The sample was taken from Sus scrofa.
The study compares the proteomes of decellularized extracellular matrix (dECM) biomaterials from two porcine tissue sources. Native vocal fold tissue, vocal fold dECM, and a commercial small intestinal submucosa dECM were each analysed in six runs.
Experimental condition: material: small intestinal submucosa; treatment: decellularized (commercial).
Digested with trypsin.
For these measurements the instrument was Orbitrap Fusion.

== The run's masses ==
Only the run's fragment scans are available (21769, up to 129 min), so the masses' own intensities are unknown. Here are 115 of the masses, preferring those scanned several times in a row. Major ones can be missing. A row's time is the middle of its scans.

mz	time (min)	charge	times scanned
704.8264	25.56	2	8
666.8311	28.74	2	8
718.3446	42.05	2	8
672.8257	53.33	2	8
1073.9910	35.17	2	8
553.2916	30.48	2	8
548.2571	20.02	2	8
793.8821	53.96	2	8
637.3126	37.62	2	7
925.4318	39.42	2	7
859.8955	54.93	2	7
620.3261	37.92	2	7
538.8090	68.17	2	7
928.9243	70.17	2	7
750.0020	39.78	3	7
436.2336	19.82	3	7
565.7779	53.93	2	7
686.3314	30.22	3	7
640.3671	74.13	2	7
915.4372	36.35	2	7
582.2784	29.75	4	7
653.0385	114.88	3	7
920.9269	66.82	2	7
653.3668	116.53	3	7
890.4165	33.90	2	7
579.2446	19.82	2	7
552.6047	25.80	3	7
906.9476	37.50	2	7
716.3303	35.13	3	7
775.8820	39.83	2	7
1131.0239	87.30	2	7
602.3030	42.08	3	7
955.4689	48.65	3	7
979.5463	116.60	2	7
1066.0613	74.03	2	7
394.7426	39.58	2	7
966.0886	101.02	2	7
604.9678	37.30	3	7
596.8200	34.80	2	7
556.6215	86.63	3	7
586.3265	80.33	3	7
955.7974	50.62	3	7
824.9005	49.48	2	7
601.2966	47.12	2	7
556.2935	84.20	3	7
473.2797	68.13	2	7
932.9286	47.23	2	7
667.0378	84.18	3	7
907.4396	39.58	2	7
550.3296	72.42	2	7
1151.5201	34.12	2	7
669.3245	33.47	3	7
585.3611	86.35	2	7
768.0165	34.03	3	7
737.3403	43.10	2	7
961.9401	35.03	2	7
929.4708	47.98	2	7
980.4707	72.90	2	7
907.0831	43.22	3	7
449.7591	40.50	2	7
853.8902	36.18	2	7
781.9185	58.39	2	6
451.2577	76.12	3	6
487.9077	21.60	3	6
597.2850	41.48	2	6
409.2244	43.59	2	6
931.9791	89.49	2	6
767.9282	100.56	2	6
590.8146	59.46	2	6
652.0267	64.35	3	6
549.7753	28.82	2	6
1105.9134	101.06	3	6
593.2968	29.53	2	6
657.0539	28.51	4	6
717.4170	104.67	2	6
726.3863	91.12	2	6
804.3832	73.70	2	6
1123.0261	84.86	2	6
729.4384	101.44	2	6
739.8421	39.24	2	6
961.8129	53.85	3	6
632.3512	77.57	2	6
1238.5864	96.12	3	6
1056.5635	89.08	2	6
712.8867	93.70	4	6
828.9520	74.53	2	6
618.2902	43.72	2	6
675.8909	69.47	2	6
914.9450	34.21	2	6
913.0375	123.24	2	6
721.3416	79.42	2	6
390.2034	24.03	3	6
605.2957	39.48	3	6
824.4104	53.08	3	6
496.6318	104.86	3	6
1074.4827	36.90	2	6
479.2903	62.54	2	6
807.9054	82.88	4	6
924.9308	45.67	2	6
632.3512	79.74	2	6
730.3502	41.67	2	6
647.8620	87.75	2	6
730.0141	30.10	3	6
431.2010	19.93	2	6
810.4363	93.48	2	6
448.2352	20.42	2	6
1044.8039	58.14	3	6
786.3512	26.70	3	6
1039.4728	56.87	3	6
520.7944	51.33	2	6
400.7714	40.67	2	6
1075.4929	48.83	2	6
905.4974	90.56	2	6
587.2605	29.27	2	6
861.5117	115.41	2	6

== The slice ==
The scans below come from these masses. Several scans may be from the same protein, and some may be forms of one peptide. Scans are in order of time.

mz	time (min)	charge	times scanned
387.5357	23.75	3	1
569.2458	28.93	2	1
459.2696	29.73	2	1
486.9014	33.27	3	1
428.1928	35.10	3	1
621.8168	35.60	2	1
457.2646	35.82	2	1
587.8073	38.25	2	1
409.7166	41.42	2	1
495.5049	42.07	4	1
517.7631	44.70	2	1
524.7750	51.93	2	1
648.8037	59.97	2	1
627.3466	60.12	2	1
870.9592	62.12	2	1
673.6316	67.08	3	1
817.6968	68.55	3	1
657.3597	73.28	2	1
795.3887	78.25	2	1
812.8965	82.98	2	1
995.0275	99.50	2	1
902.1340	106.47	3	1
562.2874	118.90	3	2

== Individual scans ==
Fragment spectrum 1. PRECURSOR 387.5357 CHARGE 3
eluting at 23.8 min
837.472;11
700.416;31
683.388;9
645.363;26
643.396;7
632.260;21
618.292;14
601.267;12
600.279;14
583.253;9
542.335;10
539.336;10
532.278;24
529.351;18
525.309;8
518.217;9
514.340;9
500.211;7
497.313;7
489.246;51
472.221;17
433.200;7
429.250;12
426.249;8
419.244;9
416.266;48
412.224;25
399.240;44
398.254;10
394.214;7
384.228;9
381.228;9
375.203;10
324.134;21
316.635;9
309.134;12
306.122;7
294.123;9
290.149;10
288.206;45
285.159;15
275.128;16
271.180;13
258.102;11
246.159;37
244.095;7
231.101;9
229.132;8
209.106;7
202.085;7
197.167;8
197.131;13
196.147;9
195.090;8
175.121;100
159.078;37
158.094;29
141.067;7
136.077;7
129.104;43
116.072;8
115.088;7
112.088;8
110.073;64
Leading candidate: DAHHGNLQIR - 99%
From: Kelch like family member 23 (SSB, A0A8D1RS28)
Peaks accounted for: y1+ = 175.121, H immonium = 110.073, y3+ = 416.266, y2+ = 288.206, y3-NH3+ = 399.240, a2+ = 159.078, y6+ = 700.416, y1-NH3+ = 158.094, b6+ = 632.260, b3+ = 324.134, y4+ = 529.351, internal HH = 275.128, internal GNL = 285.159, y2-NH3+ = 271.180, internal HGN = 309.134, y7+ = 837.472, y3-H2O+ = 398.254, y6-NH3+ = 683.388, b5+ = 518.217, b6++ = 316.635, y7++ = 419.244, b4++ = 231.101, internal HG = 195.090, R-NH3 immonium = 112.088, b3-H2O+ = 306.122, y5+ = 643.396, internal AH = 209.106, b5-H2O+ = 500.211

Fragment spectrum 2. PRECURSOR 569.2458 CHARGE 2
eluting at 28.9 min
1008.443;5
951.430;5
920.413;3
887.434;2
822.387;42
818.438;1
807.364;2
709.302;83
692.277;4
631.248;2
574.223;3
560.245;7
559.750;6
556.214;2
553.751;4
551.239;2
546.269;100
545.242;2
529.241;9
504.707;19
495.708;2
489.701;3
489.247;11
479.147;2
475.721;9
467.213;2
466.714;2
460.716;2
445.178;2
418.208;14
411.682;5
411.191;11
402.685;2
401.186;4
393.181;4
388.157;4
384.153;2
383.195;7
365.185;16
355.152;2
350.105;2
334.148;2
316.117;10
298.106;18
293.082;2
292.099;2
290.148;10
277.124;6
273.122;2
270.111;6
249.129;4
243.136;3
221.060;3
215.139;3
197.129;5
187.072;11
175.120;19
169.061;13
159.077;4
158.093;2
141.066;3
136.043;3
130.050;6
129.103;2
Leading candidate: EGELM[Dioxidation]GAQDR - 90%
From: Lamin-B2 (A0A8D1BXB3)
Peaks accounted for: y5+ = 546.269, y6+ = 709.302, y7+ = 822.387, y1+ = 175.120, b3-H2O+ = 298.106, y3+ = 418.208, b2-H2O+ = 169.061, b2+ = 187.072, b4-H2O+ = 411.191, y4+ = 489.247, b3+ = 316.117, y2+ = 290.148, y5-NH3+ = 529.241, prec-H2O++ = 560.245, internal LM[Dioxidation] = 277.124, y9+ = 1008.443, y8+ = 951.430, y6-NH3+ = 692.277, internal LM[Dioxidation]-CO = 249.129, y3-NH3+ = 401.186, a2+ = 159.077, internal M[Dioxidation]G = 221.060, b5-H2O+ = 574.223, internal EL = 243.136, internal EL-CO = 215.139, b6-H2O+ = 631.248, y8-H2O++ = 467.213, y6++ = 355.152, y2-NH3+ = 273.122, y7-H2O++ = 402.685, internal M[Dioxidation]GA = 292.099, y1-NH3+ = 158.093, internal LM[Dioxidation]G = 334.148

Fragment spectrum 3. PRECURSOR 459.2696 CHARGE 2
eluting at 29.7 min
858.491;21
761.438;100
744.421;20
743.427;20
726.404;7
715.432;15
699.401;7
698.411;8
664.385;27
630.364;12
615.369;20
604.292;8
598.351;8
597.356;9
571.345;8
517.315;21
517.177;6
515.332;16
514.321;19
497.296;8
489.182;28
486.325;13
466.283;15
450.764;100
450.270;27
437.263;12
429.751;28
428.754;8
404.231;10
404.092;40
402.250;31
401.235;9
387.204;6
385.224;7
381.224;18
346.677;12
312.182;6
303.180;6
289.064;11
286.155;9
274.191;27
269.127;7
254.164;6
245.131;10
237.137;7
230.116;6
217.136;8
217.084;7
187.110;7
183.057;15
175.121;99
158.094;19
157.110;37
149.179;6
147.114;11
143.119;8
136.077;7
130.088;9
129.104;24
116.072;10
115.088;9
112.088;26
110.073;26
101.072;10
Leading candidate: RPFLTQR - 99%
From: Laminin subunit alpha-4 (A0A8D0VTD4)
Peaks accounted for: y6+ = 761.438, prec-NH3++ = 450.764, y1+ = 175.121, y1-H2O+ = 157.110, y5+ = 664.385, prec-H2O++ = 450.270, R-NH3 immonium = 112.088, y4+ = 517.315, b5+ = 615.369, b6+ = 743.427, y1-NH3+ = 158.094, b4+ = 514.321, y6++ = 381.224, a6+ = 715.432, a4+ = 486.325, Q immonium = 101.072, y3+ = 404.231, internal PF = 245.131, y2-NH3+ = 286.155, b3+ = 401.235, b5-H2O+ = 597.356, internal PF-CO = 217.136, b4-NH3+ = 497.296, b6-NH3+ = 726.404, b2-NH3+ = 237.137, b2+ = 254.164, internal TQ = 230.116, y3-NH3+ = 387.204, y2+ = 303.180

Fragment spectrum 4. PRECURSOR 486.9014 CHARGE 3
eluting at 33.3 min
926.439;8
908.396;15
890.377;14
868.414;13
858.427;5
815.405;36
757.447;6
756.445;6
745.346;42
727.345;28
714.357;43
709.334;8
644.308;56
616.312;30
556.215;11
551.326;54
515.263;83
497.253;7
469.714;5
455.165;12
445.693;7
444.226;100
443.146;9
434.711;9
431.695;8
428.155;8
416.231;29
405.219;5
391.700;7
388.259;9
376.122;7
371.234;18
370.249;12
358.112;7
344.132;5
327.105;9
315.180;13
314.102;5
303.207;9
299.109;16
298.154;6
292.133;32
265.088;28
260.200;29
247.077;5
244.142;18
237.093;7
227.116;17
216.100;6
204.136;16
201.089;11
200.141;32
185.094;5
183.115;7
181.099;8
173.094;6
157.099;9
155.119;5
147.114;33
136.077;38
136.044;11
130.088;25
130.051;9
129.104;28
Leading candidate: SRAEAETM[Dioxidation]YQIK - 90%
From: Keratin, type II cytoskeletal 8 (A0A480KAI2) (or a close relative)
Peaks accounted for: b4+ = 444.226, b5+ = 515.263, b6+ = 644.308, y4+ = 551.326, y5+ = 714.357, Y immonium = 136.077, y6+ = 815.405, y1+ = 147.114, internal YQ = 292.133, a6+ = 616.312, y2+ = 260.200, a4+ = 416.231, y1-H2O+ = 129.104, internal TM[Dioxidation] = 265.088, b7-H2O+ = 727.345, y1-NH3+ = 130.088, b2+ = 244.142, y3-NH3+ = 371.234, b2-NH3+ = 227.116, internal M[Dioxidation]Y-CO = 299.109, b8+ = 908.396, b8-H2O+ = 890.377, b3+ = 315.180, internal M[Dioxidation]YQ = 455.165, y3-H2O+ = 370.249, internal AE = 201.089, internal TM[Dioxidation]YQ = 556.215, y3+ = 388.259, internal M[Dioxidation]Y = 327.105, internal TM[Dioxidation]Y = 428.155, y7-H2O+ = 926.439, b8-H2O++ = 445.693, b5-H2O+ = 497.253, internal TM[Dioxidation]-CO = 237.093, internal AE-CO = 173.094, b3-NH3+ = 298.154, internal TM[Dioxidation]-H2O = 247.077, internal YQI = 405.219

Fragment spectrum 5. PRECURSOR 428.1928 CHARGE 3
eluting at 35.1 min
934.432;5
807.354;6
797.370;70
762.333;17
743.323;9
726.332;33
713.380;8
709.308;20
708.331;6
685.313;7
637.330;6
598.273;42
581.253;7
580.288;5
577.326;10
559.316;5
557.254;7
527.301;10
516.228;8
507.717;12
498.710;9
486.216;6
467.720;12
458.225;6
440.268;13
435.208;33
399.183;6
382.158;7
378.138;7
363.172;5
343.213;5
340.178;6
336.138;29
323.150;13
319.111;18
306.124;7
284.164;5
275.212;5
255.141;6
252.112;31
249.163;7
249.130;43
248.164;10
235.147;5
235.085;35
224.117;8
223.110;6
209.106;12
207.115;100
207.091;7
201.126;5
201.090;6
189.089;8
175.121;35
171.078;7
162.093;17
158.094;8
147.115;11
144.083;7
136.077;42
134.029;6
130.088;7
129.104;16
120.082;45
Leading candidate: SFNHAQYVC[Carboxymethyl]R - 99%
From: Proteoglycan 3 (A0A480R359)
Peaks accounted for: a2+ = 207.115, y6+ = 797.370, F immonium = 120.082, y4+ = 598.273, Y immonium = 136.077, y1+ = 175.121, y5+ = 726.332, y3+ = 435.208, internal NH = 252.112, y2+ = 336.138, y5-NH3+ = 709.308, y2-NH3+ = 319.111, internal NHA = 323.150, y7++ = 467.720, internal HA = 209.106, y8-NH3++ = 516.228, y1-NH3+ = 158.094, internal NH-CO = 224.117, b5+ = 557.254, b6+ = 685.313, internal FNH = 399.183, b4+ = 486.216, y7+ = 934.432, internal AQY = 363.172

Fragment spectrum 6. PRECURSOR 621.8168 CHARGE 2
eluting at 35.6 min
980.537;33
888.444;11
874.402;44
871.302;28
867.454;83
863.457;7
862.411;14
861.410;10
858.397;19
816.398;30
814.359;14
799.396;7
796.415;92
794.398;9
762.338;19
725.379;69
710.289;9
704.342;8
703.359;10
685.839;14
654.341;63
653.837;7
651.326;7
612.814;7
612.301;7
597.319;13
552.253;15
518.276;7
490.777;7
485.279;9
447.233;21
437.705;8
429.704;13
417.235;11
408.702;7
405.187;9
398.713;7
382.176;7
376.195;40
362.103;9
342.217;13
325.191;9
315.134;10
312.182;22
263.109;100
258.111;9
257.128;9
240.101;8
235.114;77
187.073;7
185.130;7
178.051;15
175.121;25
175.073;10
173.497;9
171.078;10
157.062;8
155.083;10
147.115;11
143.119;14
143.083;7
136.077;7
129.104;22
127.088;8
Leading candidate: M[Dioxidation]VLAAAGGVEHR - 85%
From: Cytochrome b-c1 complex subunit 1, mitochondrial (UQCRC1, A0A4X1T0P2)
Peaks accounted for: b2+ = 263.109, y8+ = 796.415, y9+ = 867.454, a2+ = 235.114, y7+ = 725.379, y6+ = 654.341, b3+ = 376.195, y10+ = 980.537, y1+ = 175.121, y2+ = 312.182, b4+ = 447.233, y5+ = 597.319, b8+ = 703.359, internal AAGG = 257.128, y8++ = 398.713, prec-H2O++ = 612.814, y10++ = 490.777, internal LA = 185.130, b5+ = 518.276, internal AA = 143.083

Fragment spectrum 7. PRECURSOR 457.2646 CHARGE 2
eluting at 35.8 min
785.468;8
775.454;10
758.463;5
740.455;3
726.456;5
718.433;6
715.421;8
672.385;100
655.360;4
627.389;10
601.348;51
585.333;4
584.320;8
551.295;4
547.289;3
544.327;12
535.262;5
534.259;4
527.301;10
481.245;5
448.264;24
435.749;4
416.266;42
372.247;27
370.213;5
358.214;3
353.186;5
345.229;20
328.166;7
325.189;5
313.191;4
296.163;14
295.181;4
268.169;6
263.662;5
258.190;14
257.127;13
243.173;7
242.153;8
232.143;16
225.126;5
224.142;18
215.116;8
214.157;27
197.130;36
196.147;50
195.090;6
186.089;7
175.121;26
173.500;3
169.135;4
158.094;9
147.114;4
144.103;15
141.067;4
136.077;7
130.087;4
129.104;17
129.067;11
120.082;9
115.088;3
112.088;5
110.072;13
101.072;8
Leading candidate: QLAGQALGR - 99%
From: EMILIN-1 (EMILIN1, A0A8D1N8G0)
Peaks accounted for: y7+ = 672.385, y6+ = 601.348, y4+ = 416.266, a2+ = 214.157, y1+ = 175.121, prec-H2O++ = 448.264, y3+ = 345.229, b2-H2O+ = 224.142, y2+ = 232.143, b3-NH3+ = 296.163, internal AGQ = 257.127, y5+ = 544.327, internal AG = 129.067, y5-NH3+ = 527.301, y1-NH3+ = 158.094, y8+ = 785.468, y6-NH3+ = 584.320, b2+ = 242.153, a1+ = 101.072, y2-NH3+ = 215.116, internal AGQA = 328.166, internal GQ = 186.089, b4+ = 370.213, b2-NH3+ = 225.126, R-NH3 immonium = 112.088, b4-NH3+ = 353.186, b5-NH3+ = 481.245, b3+ = 313.191, y7-NH3+ = 655.360, b3-H2O+ = 295.181, b6-H2O+ = 551.295

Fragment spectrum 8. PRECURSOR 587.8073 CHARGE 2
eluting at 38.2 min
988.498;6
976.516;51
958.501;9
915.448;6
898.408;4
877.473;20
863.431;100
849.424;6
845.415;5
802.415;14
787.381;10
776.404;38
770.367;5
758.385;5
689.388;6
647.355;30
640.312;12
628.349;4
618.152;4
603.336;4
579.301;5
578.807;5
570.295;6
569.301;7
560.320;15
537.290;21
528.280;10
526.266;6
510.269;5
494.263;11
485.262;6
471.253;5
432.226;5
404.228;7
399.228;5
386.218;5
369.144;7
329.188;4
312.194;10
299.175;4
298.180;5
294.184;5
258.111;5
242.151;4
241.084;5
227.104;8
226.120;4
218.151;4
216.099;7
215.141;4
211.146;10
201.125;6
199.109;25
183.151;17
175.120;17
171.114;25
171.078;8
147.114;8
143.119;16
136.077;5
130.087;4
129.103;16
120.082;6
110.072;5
Leading candidate: TPLSESGVTQR - 99%
From: N(6)-L-threonylcarbamoyladenine synthase (OSGEP, A0A8D0J405)
Peaks accounted for: y8+ = 863.431, y9+ = 976.516, y7+ = 776.404, y6+ = 647.355, a2+ = 171.114, b2+ = 199.109, y10++ = 537.290, y1+ = 175.120, internal PL-CO = 183.151, y5+ = 560.320, b3+ = 312.194, y10-H2O++ = 528.280, internal PL = 211.146, y9-H2O+ = 958.501, y3+ = 404.228, internal LS = 201.125, b4+ = 399.228, internal PLS = 298.180, prec-H2O++ = 578.807, b3-H2O+ = 294.184, y7-H2O+ = 758.385, y3-H2O+ = 386.218, y8-H2O+ = 845.415, prec-NH3++ = 579.301, b5-H2O+ = 510.269, y8++ = 432.226, internal VTQ = 329.188

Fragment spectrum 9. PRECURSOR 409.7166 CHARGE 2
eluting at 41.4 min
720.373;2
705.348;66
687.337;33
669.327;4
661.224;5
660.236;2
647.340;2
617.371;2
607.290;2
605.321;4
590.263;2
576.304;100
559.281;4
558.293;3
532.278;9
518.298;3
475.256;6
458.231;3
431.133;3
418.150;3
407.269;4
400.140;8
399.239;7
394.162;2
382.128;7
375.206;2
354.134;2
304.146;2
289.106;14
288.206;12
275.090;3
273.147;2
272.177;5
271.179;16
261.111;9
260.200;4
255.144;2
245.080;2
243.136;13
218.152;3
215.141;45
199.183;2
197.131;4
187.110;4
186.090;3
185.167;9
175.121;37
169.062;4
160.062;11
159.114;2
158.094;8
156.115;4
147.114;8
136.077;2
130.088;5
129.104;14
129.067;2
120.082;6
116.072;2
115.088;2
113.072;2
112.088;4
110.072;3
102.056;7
Leading candidate: no reliable match

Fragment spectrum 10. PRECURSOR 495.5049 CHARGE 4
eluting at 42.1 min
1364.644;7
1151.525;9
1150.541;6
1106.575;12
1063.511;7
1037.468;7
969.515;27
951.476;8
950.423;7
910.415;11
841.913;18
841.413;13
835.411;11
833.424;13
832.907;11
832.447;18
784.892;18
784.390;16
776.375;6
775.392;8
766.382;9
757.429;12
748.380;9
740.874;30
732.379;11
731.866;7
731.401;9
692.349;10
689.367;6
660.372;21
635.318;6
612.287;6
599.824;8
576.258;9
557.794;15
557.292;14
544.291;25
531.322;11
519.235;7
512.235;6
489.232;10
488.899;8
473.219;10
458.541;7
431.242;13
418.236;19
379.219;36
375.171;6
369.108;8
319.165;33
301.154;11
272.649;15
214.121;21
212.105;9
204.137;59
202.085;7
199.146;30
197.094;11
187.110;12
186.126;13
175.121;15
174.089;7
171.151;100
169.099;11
Leading candidate: VVVNSPNYHHTAEIVDGK - 99%
From: Fatty acid binding protein 6 (FABP6, A0A4X1TYQ0)
Peaks accounted for: a2+ = 171.151, y2+ = 204.137, y3+ = 319.165, y13++ = 740.874, b2+ = 199.146, y9+ = 969.515, y6+ = 660.372, internal VN = 214.121, y4+ = 418.236, y15++ M+1 = 841.913, y8+ = 832.447, y14++ M+1 = 784.892, y14++ = 784.390, y15++ = 841.413, y2-H2O+ = 186.126, y2-NH3+ = 187.110, y10+ = 1106.575, y3-H2O+ = 301.154, y5+ = 531.322, y12++ = 692.349, internal PN = 212.105, y7+ = 731.401, y14-H2O++ = 775.392, internal NS = 202.085, internal NS-CO = 174.089, y13-H2O++ = 731.866, internal PNYH = 512.235, internal PNY = 375.171, y11++ = 635.318

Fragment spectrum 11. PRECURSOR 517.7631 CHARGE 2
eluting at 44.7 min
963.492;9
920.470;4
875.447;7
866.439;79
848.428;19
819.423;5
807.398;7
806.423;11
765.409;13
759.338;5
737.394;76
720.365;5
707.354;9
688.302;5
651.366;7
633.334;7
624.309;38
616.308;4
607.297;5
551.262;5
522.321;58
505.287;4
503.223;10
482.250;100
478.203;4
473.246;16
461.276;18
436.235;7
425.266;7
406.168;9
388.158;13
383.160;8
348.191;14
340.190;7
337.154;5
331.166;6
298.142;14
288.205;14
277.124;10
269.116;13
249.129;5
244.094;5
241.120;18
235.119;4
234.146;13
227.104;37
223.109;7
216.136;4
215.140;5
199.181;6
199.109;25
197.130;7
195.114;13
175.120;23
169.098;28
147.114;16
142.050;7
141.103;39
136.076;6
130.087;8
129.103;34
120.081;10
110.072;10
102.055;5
Leading candidate: APEIM[Dioxidation]LNSK - 90%
From: Mitogen-activated protein kinase (A0A4X1V284)
Peaks accounted for: y8++ = 482.250, y7+ = 866.439, y6+ = 737.394, a2+ = 141.103, y5+ = 624.309, internal PE = 227.104, y1-H2O+ = 129.103, b2+ = 169.098, internal PE-CO = 199.109, y7-H2O+ = 848.428, y4+ = 461.276, y8-H2O++ = 473.246, y1+ = 147.114, b3+ = 298.142, y3+ = 348.191, y2+ = 234.146, internal EIM[Dioxidation]-H2O = 388.158, internal IM[Dioxidation] = 277.124, internal PEIM[Dioxidation] = 503.223, y8+ = 963.492, internal EIM[Dioxidation] = 406.168, y1-NH3+ = 130.087, internal PEI = 340.190, y3-NH3+ = 331.166, internal IM[Dioxidation]-CO = 249.129, E immonium = 102.055, y6-NH3+ = 720.365, y2-H2O+ = 216.136, internal M[Dioxidation]LNS = 478.203, internal PEIM[Dioxidation]L = 616.308

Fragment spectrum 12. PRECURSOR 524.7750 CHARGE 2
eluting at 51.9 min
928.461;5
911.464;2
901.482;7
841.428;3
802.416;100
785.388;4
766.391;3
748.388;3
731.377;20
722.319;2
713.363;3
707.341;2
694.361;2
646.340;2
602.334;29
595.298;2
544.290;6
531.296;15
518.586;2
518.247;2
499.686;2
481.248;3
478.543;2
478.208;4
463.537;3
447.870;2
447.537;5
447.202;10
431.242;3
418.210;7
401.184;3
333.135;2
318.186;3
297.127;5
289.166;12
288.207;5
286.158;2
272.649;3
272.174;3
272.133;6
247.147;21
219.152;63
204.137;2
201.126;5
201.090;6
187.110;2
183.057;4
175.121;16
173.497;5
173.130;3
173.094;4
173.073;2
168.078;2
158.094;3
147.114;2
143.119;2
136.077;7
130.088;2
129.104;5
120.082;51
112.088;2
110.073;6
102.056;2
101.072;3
Leading candidate: FVAEALENR - 99%
From: Gasdermin B (GSDMB, I3LUA2)
Peaks accounted for: y7+ = 802.416, a2+ = 219.152, F immonium = 120.082, y5+ = 602.334, b2+ = 247.147, y6+ = 731.377, y1+ = 175.121, y4+ = 531.296, y2+ = 289.166, y8+ = 901.482, y3+ = 418.210, internal AE = 201.090, y7-NH3+ = 785.388, internal AE-CO = 173.094, b3+ = 318.186, y6-H2O+ = 713.363, y3-NH3+ = 401.184, y1-NH3+ = 158.094, E immonium = 102.056, R-NH3 immonium = 112.088

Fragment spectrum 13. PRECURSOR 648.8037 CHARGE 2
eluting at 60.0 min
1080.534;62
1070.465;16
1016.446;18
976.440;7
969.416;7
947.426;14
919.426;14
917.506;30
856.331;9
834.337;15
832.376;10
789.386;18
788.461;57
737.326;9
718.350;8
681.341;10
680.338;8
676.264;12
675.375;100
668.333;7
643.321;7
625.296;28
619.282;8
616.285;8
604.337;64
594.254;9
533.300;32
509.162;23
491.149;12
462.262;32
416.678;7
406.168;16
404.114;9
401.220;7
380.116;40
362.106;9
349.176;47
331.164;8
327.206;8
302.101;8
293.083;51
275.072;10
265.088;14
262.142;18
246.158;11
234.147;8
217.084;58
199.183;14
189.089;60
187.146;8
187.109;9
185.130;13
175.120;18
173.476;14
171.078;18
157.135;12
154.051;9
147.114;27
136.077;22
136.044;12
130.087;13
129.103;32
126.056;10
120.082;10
Leading candidate: SEM[Dioxidation]ELAAALSDK - 90%
From: Lamin-B2 (A0A8D1BXB3)
Peaks accounted for: y7+ = 675.375, y6+ = 604.337, y10+ = 1080.534, a2+ = 189.089, b2+ = 217.084, y8+ = 788.461, internal EM[Dioxidation] = 293.083, y3+ = 349.176, b3+ = 380.116, y5+ = 533.300, y4+ = 462.262, y1-H2O+ = 129.103, y9+ = 917.506, y1+ = 147.114, b4+ = 509.162, y2+ = 262.142, internal M[Dioxidation]EL = 406.168, internal EM[Dioxidation]-CO = 265.088, y1-NH3+ = 130.087, internal LA = 185.130, b4-H2O+ = 491.149, internal LA-CO = 157.135, internal EM[Dioxidation]-H2O = 275.072, b3-H2O+ = 362.106, y3-H2O+ = 331.164, internal LAAA = 327.206

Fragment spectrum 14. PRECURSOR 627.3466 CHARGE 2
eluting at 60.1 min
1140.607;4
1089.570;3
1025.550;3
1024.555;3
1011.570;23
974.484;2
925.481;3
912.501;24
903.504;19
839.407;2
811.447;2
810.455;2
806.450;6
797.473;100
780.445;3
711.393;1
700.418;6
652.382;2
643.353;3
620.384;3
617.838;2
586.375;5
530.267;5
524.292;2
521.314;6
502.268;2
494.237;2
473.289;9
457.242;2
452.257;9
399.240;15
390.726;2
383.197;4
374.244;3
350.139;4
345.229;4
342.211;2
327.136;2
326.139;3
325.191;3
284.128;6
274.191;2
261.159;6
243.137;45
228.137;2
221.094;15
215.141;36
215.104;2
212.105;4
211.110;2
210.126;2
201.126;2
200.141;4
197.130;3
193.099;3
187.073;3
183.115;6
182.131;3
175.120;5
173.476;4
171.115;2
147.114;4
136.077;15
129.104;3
Leading candidate: LEVDPNIQAVR - 99%
From: Keratin, type II cytoskeletal 8 (A0A480KAI2) (or a close relative)
Peaks accounted for: y7+ = 797.473, b2+ = 243.137, a2+ = 215.141, y8+ = 912.501, y9+ = 1011.570, y7++ = 399.240, y4+ = 473.289, y6+ = 700.418, y1+ = 175.120, y5+ = 586.375, y3+ = 345.229, internal NI-CO = 200.141, internal PN = 212.105, y10+ = 1140.607, y7-NH3+ = 780.445, internal PNI = 325.191, y7-NH3++ = 390.726, internal VD = 215.104, b3+ = 342.211, internal PNIQA = 524.292, y2+ = 274.191, internal NI = 228.137, internal DPN = 327.136, internal AV = 171.115

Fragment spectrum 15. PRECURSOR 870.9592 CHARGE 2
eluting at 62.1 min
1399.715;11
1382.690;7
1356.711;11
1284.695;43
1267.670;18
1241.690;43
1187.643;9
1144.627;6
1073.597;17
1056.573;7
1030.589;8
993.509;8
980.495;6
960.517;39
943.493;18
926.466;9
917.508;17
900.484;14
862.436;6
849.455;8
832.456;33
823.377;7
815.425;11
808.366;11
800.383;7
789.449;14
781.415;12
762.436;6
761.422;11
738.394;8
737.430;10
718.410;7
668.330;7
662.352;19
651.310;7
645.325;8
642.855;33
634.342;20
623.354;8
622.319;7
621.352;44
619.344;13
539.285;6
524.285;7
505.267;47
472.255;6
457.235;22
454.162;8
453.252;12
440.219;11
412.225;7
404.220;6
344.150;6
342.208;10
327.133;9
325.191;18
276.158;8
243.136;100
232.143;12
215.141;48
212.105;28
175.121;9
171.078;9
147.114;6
Compared with scan 14, the neutral mass is about 487.23 Da heavier. Shared peaks include that scan's b2+ and b3+. Moved by the same mass: scan 14's y1+ to 662.352 (y5+ here), y2+ to 761.422 (y6+ here), y3+ to 832.456 (y7+ here), y4+ to 960.517 (y8+ here), y5+ to 1073.597 (y9+ here).
Leading candidate: LEVDPNIQAVR[Deamidated]TQEK - 90%
From: Keratin, type II cytoskeletal 8 (A0A480KAI2) (or a close relative)
Peaks accounted for: b2+ = 243.136, a2+ = 215.141, y4+ = 505.267, y11+ = 1284.695, y8+ = 960.517, y7+ = 832.456, y11++ = 642.855, internal PN = 212.105, b4+ = 457.235, y11-NH3++ = 634.342, y5+ = 662.352, internal PNI = 325.191, y8-NH3+ = 943.493, y11-NH3+ = 1267.670, y9+ = 1073.597, b7+ = 781.415, internal PNIQ = 453.252, y12+ = 1399.715, y6+ = 761.422, internal DPNI = 440.219, y7-NH3+ = 815.425, b3+ = 342.208, internal DPN = 327.133, y10+ = 1187.643, internal PNIQAV = 623.354, y2+ = 276.158, y5-NH3+ = 645.325, b6+ = 668.330, internal PNIQA = 524.285, b6-NH3+ = 651.310, y9-NH3+ = 1056.573, y12-NH3+ = 1382.690, internal EVD = 344.150, y8-NH3++ = 472.255, y3+ = 404.220, b9+ = 980.495, y1+ = 147.114

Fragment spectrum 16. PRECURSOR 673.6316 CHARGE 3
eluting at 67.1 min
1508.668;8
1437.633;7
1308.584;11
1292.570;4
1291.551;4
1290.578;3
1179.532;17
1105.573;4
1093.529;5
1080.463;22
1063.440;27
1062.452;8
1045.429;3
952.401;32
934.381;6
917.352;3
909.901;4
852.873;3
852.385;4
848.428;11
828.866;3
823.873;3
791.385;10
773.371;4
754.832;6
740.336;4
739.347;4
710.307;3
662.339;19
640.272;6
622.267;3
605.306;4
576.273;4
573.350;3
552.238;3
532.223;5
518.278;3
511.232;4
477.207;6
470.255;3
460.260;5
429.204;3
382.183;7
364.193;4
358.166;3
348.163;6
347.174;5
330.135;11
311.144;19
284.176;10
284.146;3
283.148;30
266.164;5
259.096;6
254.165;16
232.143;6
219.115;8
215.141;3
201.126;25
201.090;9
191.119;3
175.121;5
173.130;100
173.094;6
Leading candidate: TVYFAEEVQC[Carboxymethyl]EGSSFHK - 99%
From: Cysteine and glycine-rich protein 1 (CSRP1, A0A8D0PXJ1)
Peaks accounted for: a2+ = 173.130, y8+ = 952.401, internal YF-CO = 283.148, y9-NH3+ = 1063.440, b2+ = 201.126, y9+ = 1080.463, internal YF = 311.144, y6+ = 662.339, y10+ = 1179.532, y11+ = 1308.584, internal AEE = 330.135, y7+ = 791.385, y2+ = 284.176, internal AE = 201.090, y13+ = 1508.668, y9-H2O+ = 1062.452, internal FA = 219.115, internal YFA = 382.183, y12+ = 1437.633, internal FAEE = 477.207, y8-H2O+ = 934.381, internal FAE = 348.163, y13++ = 754.832, internal EE = 259.096, internal AE-CO = 173.094, y2-H2O+ = 266.164, y9-NH3++ = 532.223, y5+ = 605.306, y7-H2O+ = 773.371, y11-NH3+ = 1291.551, b3+ = 364.193, y15++ = 909.901, y4+ = 518.278, y12-H2O++ = 710.307, internal AEEV = 429.204, y11-H2O+ = 1290.578, internal EEV = 358.166, internal FA-CO = 191.119

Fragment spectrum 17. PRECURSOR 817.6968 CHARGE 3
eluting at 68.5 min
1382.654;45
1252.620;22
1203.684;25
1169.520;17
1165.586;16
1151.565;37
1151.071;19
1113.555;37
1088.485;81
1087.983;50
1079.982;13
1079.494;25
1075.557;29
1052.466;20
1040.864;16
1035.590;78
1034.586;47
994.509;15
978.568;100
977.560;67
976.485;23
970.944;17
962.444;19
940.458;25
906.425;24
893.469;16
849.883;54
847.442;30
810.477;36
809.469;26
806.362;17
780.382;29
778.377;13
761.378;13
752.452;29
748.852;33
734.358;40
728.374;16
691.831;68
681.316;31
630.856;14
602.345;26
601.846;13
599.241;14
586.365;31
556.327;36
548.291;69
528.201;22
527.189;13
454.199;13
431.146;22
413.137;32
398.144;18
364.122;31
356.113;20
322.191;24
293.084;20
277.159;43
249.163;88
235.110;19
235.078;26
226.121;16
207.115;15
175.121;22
Leading candidate: IYAM[Dioxidation]EISDNPGDHELGEPEFR - 90%
From: Adipocyte enhancer-binding protein 1 (AEBP1, A0A8D1M1E4)
Peaks accounted for: a2+ = 249.163, y19++ M+1 = 1088.485, y4+ = 548.291, y12++ = 691.831, y15++ = 849.883, y19++ = 1087.983, y12+ = 1382.654, b2+ = 277.159, y6+ = 734.358, y9+ = 1113.555, y13++ = 748.852, internal AM[Dioxidation]E = 364.122, y7+ = 847.442, y16++ = 906.425, y2+ = 322.191, y8+ = 976.485, y1+ = 175.121, y18++ = 1052.466, y17-NH3++ = 962.444, internal YAM[Dioxidation] = 398.144, y14++ = 806.362, y17++ = 970.944, y20++ = 1169.520, y3++ = 226.121, internal YAM[Dioxidation]E = 527.189

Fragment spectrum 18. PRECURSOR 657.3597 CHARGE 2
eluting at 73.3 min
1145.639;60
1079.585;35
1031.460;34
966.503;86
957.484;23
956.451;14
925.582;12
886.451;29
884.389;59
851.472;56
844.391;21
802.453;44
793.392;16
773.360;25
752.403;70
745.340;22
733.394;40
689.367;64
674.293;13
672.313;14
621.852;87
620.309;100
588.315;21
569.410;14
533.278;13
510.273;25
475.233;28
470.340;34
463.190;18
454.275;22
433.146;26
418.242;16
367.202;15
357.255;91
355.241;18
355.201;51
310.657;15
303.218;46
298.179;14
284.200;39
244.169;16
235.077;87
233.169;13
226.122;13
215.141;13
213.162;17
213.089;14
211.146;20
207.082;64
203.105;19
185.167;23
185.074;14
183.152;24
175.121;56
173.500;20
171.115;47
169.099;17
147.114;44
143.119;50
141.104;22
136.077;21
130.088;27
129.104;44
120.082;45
Leading candidate: APGM[Dioxidation]DQLVLPIK - 90%
From: Mitochondrial amidoxime reducing component 2 (A0A480MK06)
Peaks accounted for: y3+ = 357.255, y11++ = 621.852, y10+ = 1145.639, y1-H2O+ = 129.104, y1+ = 147.114, y4+ = 470.340, y1-NH3+ = 130.088, internal PGM[Dioxidation]D = 433.146, b9+ = 957.484, a2+ = 141.104, b8+ = 844.391, b2+ = 169.099, y5+ = 569.410, b3+ = 226.122, internal PGM[Dioxidation]DQL = 674.293, y8+ = 925.582

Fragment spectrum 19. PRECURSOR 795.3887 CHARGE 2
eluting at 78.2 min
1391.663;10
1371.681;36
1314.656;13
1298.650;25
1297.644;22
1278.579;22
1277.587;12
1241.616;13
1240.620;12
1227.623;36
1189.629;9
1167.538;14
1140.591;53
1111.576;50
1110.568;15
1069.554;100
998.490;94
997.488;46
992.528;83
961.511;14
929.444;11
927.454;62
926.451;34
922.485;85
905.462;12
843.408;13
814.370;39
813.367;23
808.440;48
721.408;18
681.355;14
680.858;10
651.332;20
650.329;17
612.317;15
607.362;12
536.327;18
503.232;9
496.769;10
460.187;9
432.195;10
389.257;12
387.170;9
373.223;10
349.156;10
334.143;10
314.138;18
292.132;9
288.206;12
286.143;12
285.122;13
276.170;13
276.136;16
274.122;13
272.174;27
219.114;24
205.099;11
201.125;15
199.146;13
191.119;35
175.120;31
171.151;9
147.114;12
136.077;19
Leading candidate: AFGSSAFNSNAFLTR - 99%
From: Ran GTPase-activating protein 1 (RANGAP1, A0A4X1VX13)
Peaks accounted for: y9+ = 1069.554, y8+ = 922.485, y10+ = 1140.591, y7+ = 808.440, y11+ = 1227.623, y13+ = 1371.681, a2+ = 191.119, y1+ = 175.120, y12-NH3+ M+1 = 1298.650, b2+ = 219.114, y12-NH3+ = 1297.644, y4+ = 536.327, y6+ = 721.408, b3+ = 276.136, internal FGS-H2O = 274.122, y2+ = 276.170, y12+ = 1314.656, y3+ = 389.257, y8-NH3+ = 905.462, y5+ = 607.362, b5-H2O+ = 432.195, internal FNS = 349.156, b6-H2O+ = 503.232, internal FGS = 292.132, internal NSNA = 387.170

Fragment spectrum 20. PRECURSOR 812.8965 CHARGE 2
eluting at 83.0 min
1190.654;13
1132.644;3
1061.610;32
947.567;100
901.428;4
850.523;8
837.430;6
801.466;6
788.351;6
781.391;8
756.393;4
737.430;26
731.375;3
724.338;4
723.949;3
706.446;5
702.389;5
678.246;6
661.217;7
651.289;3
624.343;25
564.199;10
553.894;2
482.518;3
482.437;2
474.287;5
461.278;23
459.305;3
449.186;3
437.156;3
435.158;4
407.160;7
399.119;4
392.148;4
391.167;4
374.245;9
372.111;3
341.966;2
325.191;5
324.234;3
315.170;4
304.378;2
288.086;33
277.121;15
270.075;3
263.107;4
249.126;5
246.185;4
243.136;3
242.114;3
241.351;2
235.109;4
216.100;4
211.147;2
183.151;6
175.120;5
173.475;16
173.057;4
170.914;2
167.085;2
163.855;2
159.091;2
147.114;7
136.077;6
Leading candidate: DGDFENPILYSGAVK - 99%
From: Endoplasmic reticulum resident protein 29 (ERP29, F1RJM2)
Peaks accounted for: y9+ = 947.567, b3+ = 288.086, y10+ = 1061.610, y7+ = 737.430, y6+ = 624.343, y5+ = 461.278, internal FE = 277.121, y11+ = 1190.654, b5+ = 564.199, y4+ = 374.245, y8+ = 850.523, b6-NH3+ = 661.217, a4+ = 407.160, y1+ = 147.114, Y immonium = 136.077, b6+ = 678.246, internal PI-CO = 183.151, internal NPI = 325.191, internal FE-CO = 249.126, y9++ = 474.287, internal SGA = 216.100, b2+ = 173.057, internal DF-CO = 235.109, internal DF = 263.107, b4+ = 435.158, y2+ = 246.185, internal FEN = 391.167, internal SGAV = 315.170, internal DFE = 392.148, b3-H2O+ = 270.075, internal PIL = 324.234, internal PI = 211.147

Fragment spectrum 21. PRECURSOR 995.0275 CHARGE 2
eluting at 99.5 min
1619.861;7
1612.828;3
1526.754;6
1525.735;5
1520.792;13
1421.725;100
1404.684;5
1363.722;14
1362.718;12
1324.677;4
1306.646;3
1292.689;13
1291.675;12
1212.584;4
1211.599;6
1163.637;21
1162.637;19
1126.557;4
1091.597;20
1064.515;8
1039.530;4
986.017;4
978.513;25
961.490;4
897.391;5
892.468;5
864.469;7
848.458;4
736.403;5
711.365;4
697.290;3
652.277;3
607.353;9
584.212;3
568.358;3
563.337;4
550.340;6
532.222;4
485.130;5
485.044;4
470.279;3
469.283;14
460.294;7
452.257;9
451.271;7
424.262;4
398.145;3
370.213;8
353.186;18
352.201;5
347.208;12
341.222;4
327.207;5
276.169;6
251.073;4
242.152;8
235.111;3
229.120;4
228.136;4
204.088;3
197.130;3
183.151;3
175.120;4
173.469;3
Leading candidate: QLQVVPLFGDM[Dioxidation]QIELAR - 85%
From: Cytoplasmic FMR1-interacting protein (A0A8D0ZJX7)
Peaks accounted for: y12+ = 1421.725, b3-NH3+ = 353.186, b4+ = 469.283, y13+ = 1520.792, b4-NH3+ = 452.257, b3+ = 370.213, y9+ = 1064.515, b2+ = 242.152, b4-H2O+ = 451.271, y14+ = 1619.861, b5-H2O+ = 550.340, internal QVV = 327.207, y12-NH3+ = 1404.684, b3-H2O+ = 352.201, y7+ = 892.468, y11+ = 1324.677, y12++ = 711.365, y1+ = 175.120, internal QV = 228.136, internal LQV = 341.222, internal QVVP = 424.262, b14-H2O+ = 1612.828, y4-H2O+ = 470.279, internal VP = 197.130

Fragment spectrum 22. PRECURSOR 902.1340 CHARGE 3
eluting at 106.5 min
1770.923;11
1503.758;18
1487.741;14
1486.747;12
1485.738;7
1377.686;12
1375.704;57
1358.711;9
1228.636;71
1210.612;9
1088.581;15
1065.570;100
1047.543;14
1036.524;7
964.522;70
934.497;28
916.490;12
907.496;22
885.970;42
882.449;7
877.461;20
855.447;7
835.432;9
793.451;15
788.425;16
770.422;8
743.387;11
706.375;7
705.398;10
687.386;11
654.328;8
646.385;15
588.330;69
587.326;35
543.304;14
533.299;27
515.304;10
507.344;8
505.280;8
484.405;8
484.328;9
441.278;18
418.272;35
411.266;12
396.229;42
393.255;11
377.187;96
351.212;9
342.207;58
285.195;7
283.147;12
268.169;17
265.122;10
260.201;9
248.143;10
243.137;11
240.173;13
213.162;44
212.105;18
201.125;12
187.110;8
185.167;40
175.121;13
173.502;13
Leading candidate: VLEVYTTQPGIQFYTGNFLDGTLK - 99%
From: Galactose mutarotase (GALM, Q9GKX6)
Peaks accounted for: y10+ = 1065.570, y11+ = 1228.636, y9+ = 964.522, b3+ = 342.207, y12+ = 1375.704, b2+ = 213.162, internal QPGI = 396.229, y16++ = 885.970, a2+ = 185.167, y4+ = 418.272, b8+ = 934.497, y5+ = 533.299, y8+ = 907.496, y16-NH3++ = 877.461, b4+ = 441.278, y13+ = 1503.758, internal PGI = 268.169, b7-H2O+ = 788.425, y6+ = 646.385, y7+ = 793.451, b10+ = 1088.581, y13-NH3+ M+1 = 1487.741, b8-H2O+ = 916.490, y4-NH3++ = 201.125, y13-NH3+ = 1486.747, b6-H2O+ = 687.386, y13-H2O++ = 743.387, y16+ = 1770.923, internal LE = 243.137, b6+ = 705.398, internal YT = 265.122, y11-H2O+ = 1210.612, y2+ = 260.201, y13-H2O+ = 1485.738

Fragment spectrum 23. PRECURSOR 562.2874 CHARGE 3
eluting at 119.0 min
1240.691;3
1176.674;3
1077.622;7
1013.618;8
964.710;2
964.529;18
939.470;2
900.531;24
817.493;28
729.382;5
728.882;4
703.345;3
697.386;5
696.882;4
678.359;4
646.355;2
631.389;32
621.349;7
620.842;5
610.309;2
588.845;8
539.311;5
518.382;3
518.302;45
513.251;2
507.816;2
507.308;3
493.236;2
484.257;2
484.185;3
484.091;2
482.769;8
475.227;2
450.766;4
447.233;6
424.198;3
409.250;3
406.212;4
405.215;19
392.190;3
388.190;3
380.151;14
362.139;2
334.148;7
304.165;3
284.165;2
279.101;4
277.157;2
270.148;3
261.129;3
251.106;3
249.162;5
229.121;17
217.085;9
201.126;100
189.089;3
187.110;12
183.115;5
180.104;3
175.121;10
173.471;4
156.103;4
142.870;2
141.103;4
Leading candidate: not identified

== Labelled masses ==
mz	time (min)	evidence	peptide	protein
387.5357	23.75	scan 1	DAHHGNLQIR	SSB
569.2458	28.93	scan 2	EGELM[Dioxidation]GAQDR	Lamin-B2 (A0A8D1BXB3)
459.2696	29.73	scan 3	RPFLTQR	Laminin subunit alpha-4 (A0A8D0VTD4)
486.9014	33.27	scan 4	SRAEAETM[Dioxidation]YQIK	Keratin, type II cytoskeletal 8 (A0A480KAI2) (or a close relative)
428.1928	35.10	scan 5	SFNHAQYVC[Carboxymethyl]R	Proteoglycan 3 (A0A480R359)
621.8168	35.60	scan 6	M[Dioxidation]VLAAAGGVEHR	UQCRC1
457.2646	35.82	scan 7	QLAGQALGR	EMILIN1
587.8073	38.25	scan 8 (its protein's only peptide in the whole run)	TPLSESGVTQR	OSGEP (rests on one peptide)
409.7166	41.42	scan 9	unknown	-
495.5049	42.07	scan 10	VVVNSPNYHHTAEIVDGK	FABP6
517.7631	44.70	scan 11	APEIM[Dioxidation]LNSK	Mitogen-activated protein kinase (A0A4X1V284)
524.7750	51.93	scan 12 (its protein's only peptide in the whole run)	FVAEALENR	GSDMB (rests on one peptide)
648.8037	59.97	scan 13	SEM[Dioxidation]ELAAALSDK	Lamin-B2 (A0A8D1BXB3)
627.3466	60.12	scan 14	LEVDPNIQAVR	Keratin, type II cytoskeletal 8 (A0A480KAI2) (or a close relative)
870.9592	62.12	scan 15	LEVDPNIQAVR[Deamidated]TQEK	Keratin, type II cytoskeletal 8 (A0A480KAI2) (or a close relative)
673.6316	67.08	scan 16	TVYFAEEVQC[Carboxymethyl]EGSSFHK	CSRP1
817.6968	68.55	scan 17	IYAM[Dioxidation]EISDNPGDHELGEPEFR	AEBP1
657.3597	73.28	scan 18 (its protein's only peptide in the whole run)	APGM[Dioxidation]DQLVLPIK	Mitochondrial amidoxime reducing component 2 (A0A480MK06) (rests on one peptide)
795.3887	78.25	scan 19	AFGSSAFNSNAFLTR	RANGAP1
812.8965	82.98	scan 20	DGDFENPILYSGAVK	ERP29
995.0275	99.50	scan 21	QLQVVPLFGDM[Dioxidation]QIELAR	Cytoplasmic FMR1-interacting protein (A0A8D0ZJX7)
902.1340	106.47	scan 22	VLEVYTTQPGIQFYTGNFLDGTLK	GALM
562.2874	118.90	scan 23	unknown	-

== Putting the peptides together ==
- Scans 2 and 13: 2 peptides of Lamin-B2 (A0A8D1BXB3). These scans cover residues 145-154 and 165-176 of its 742 residues.
- Scans 4, 14 and 15: 3 peptides of Keratin, type II cytoskeletal 8 (A0A480KAI2). These scans cover residues 121-135 and 317-328 of its 524 residues.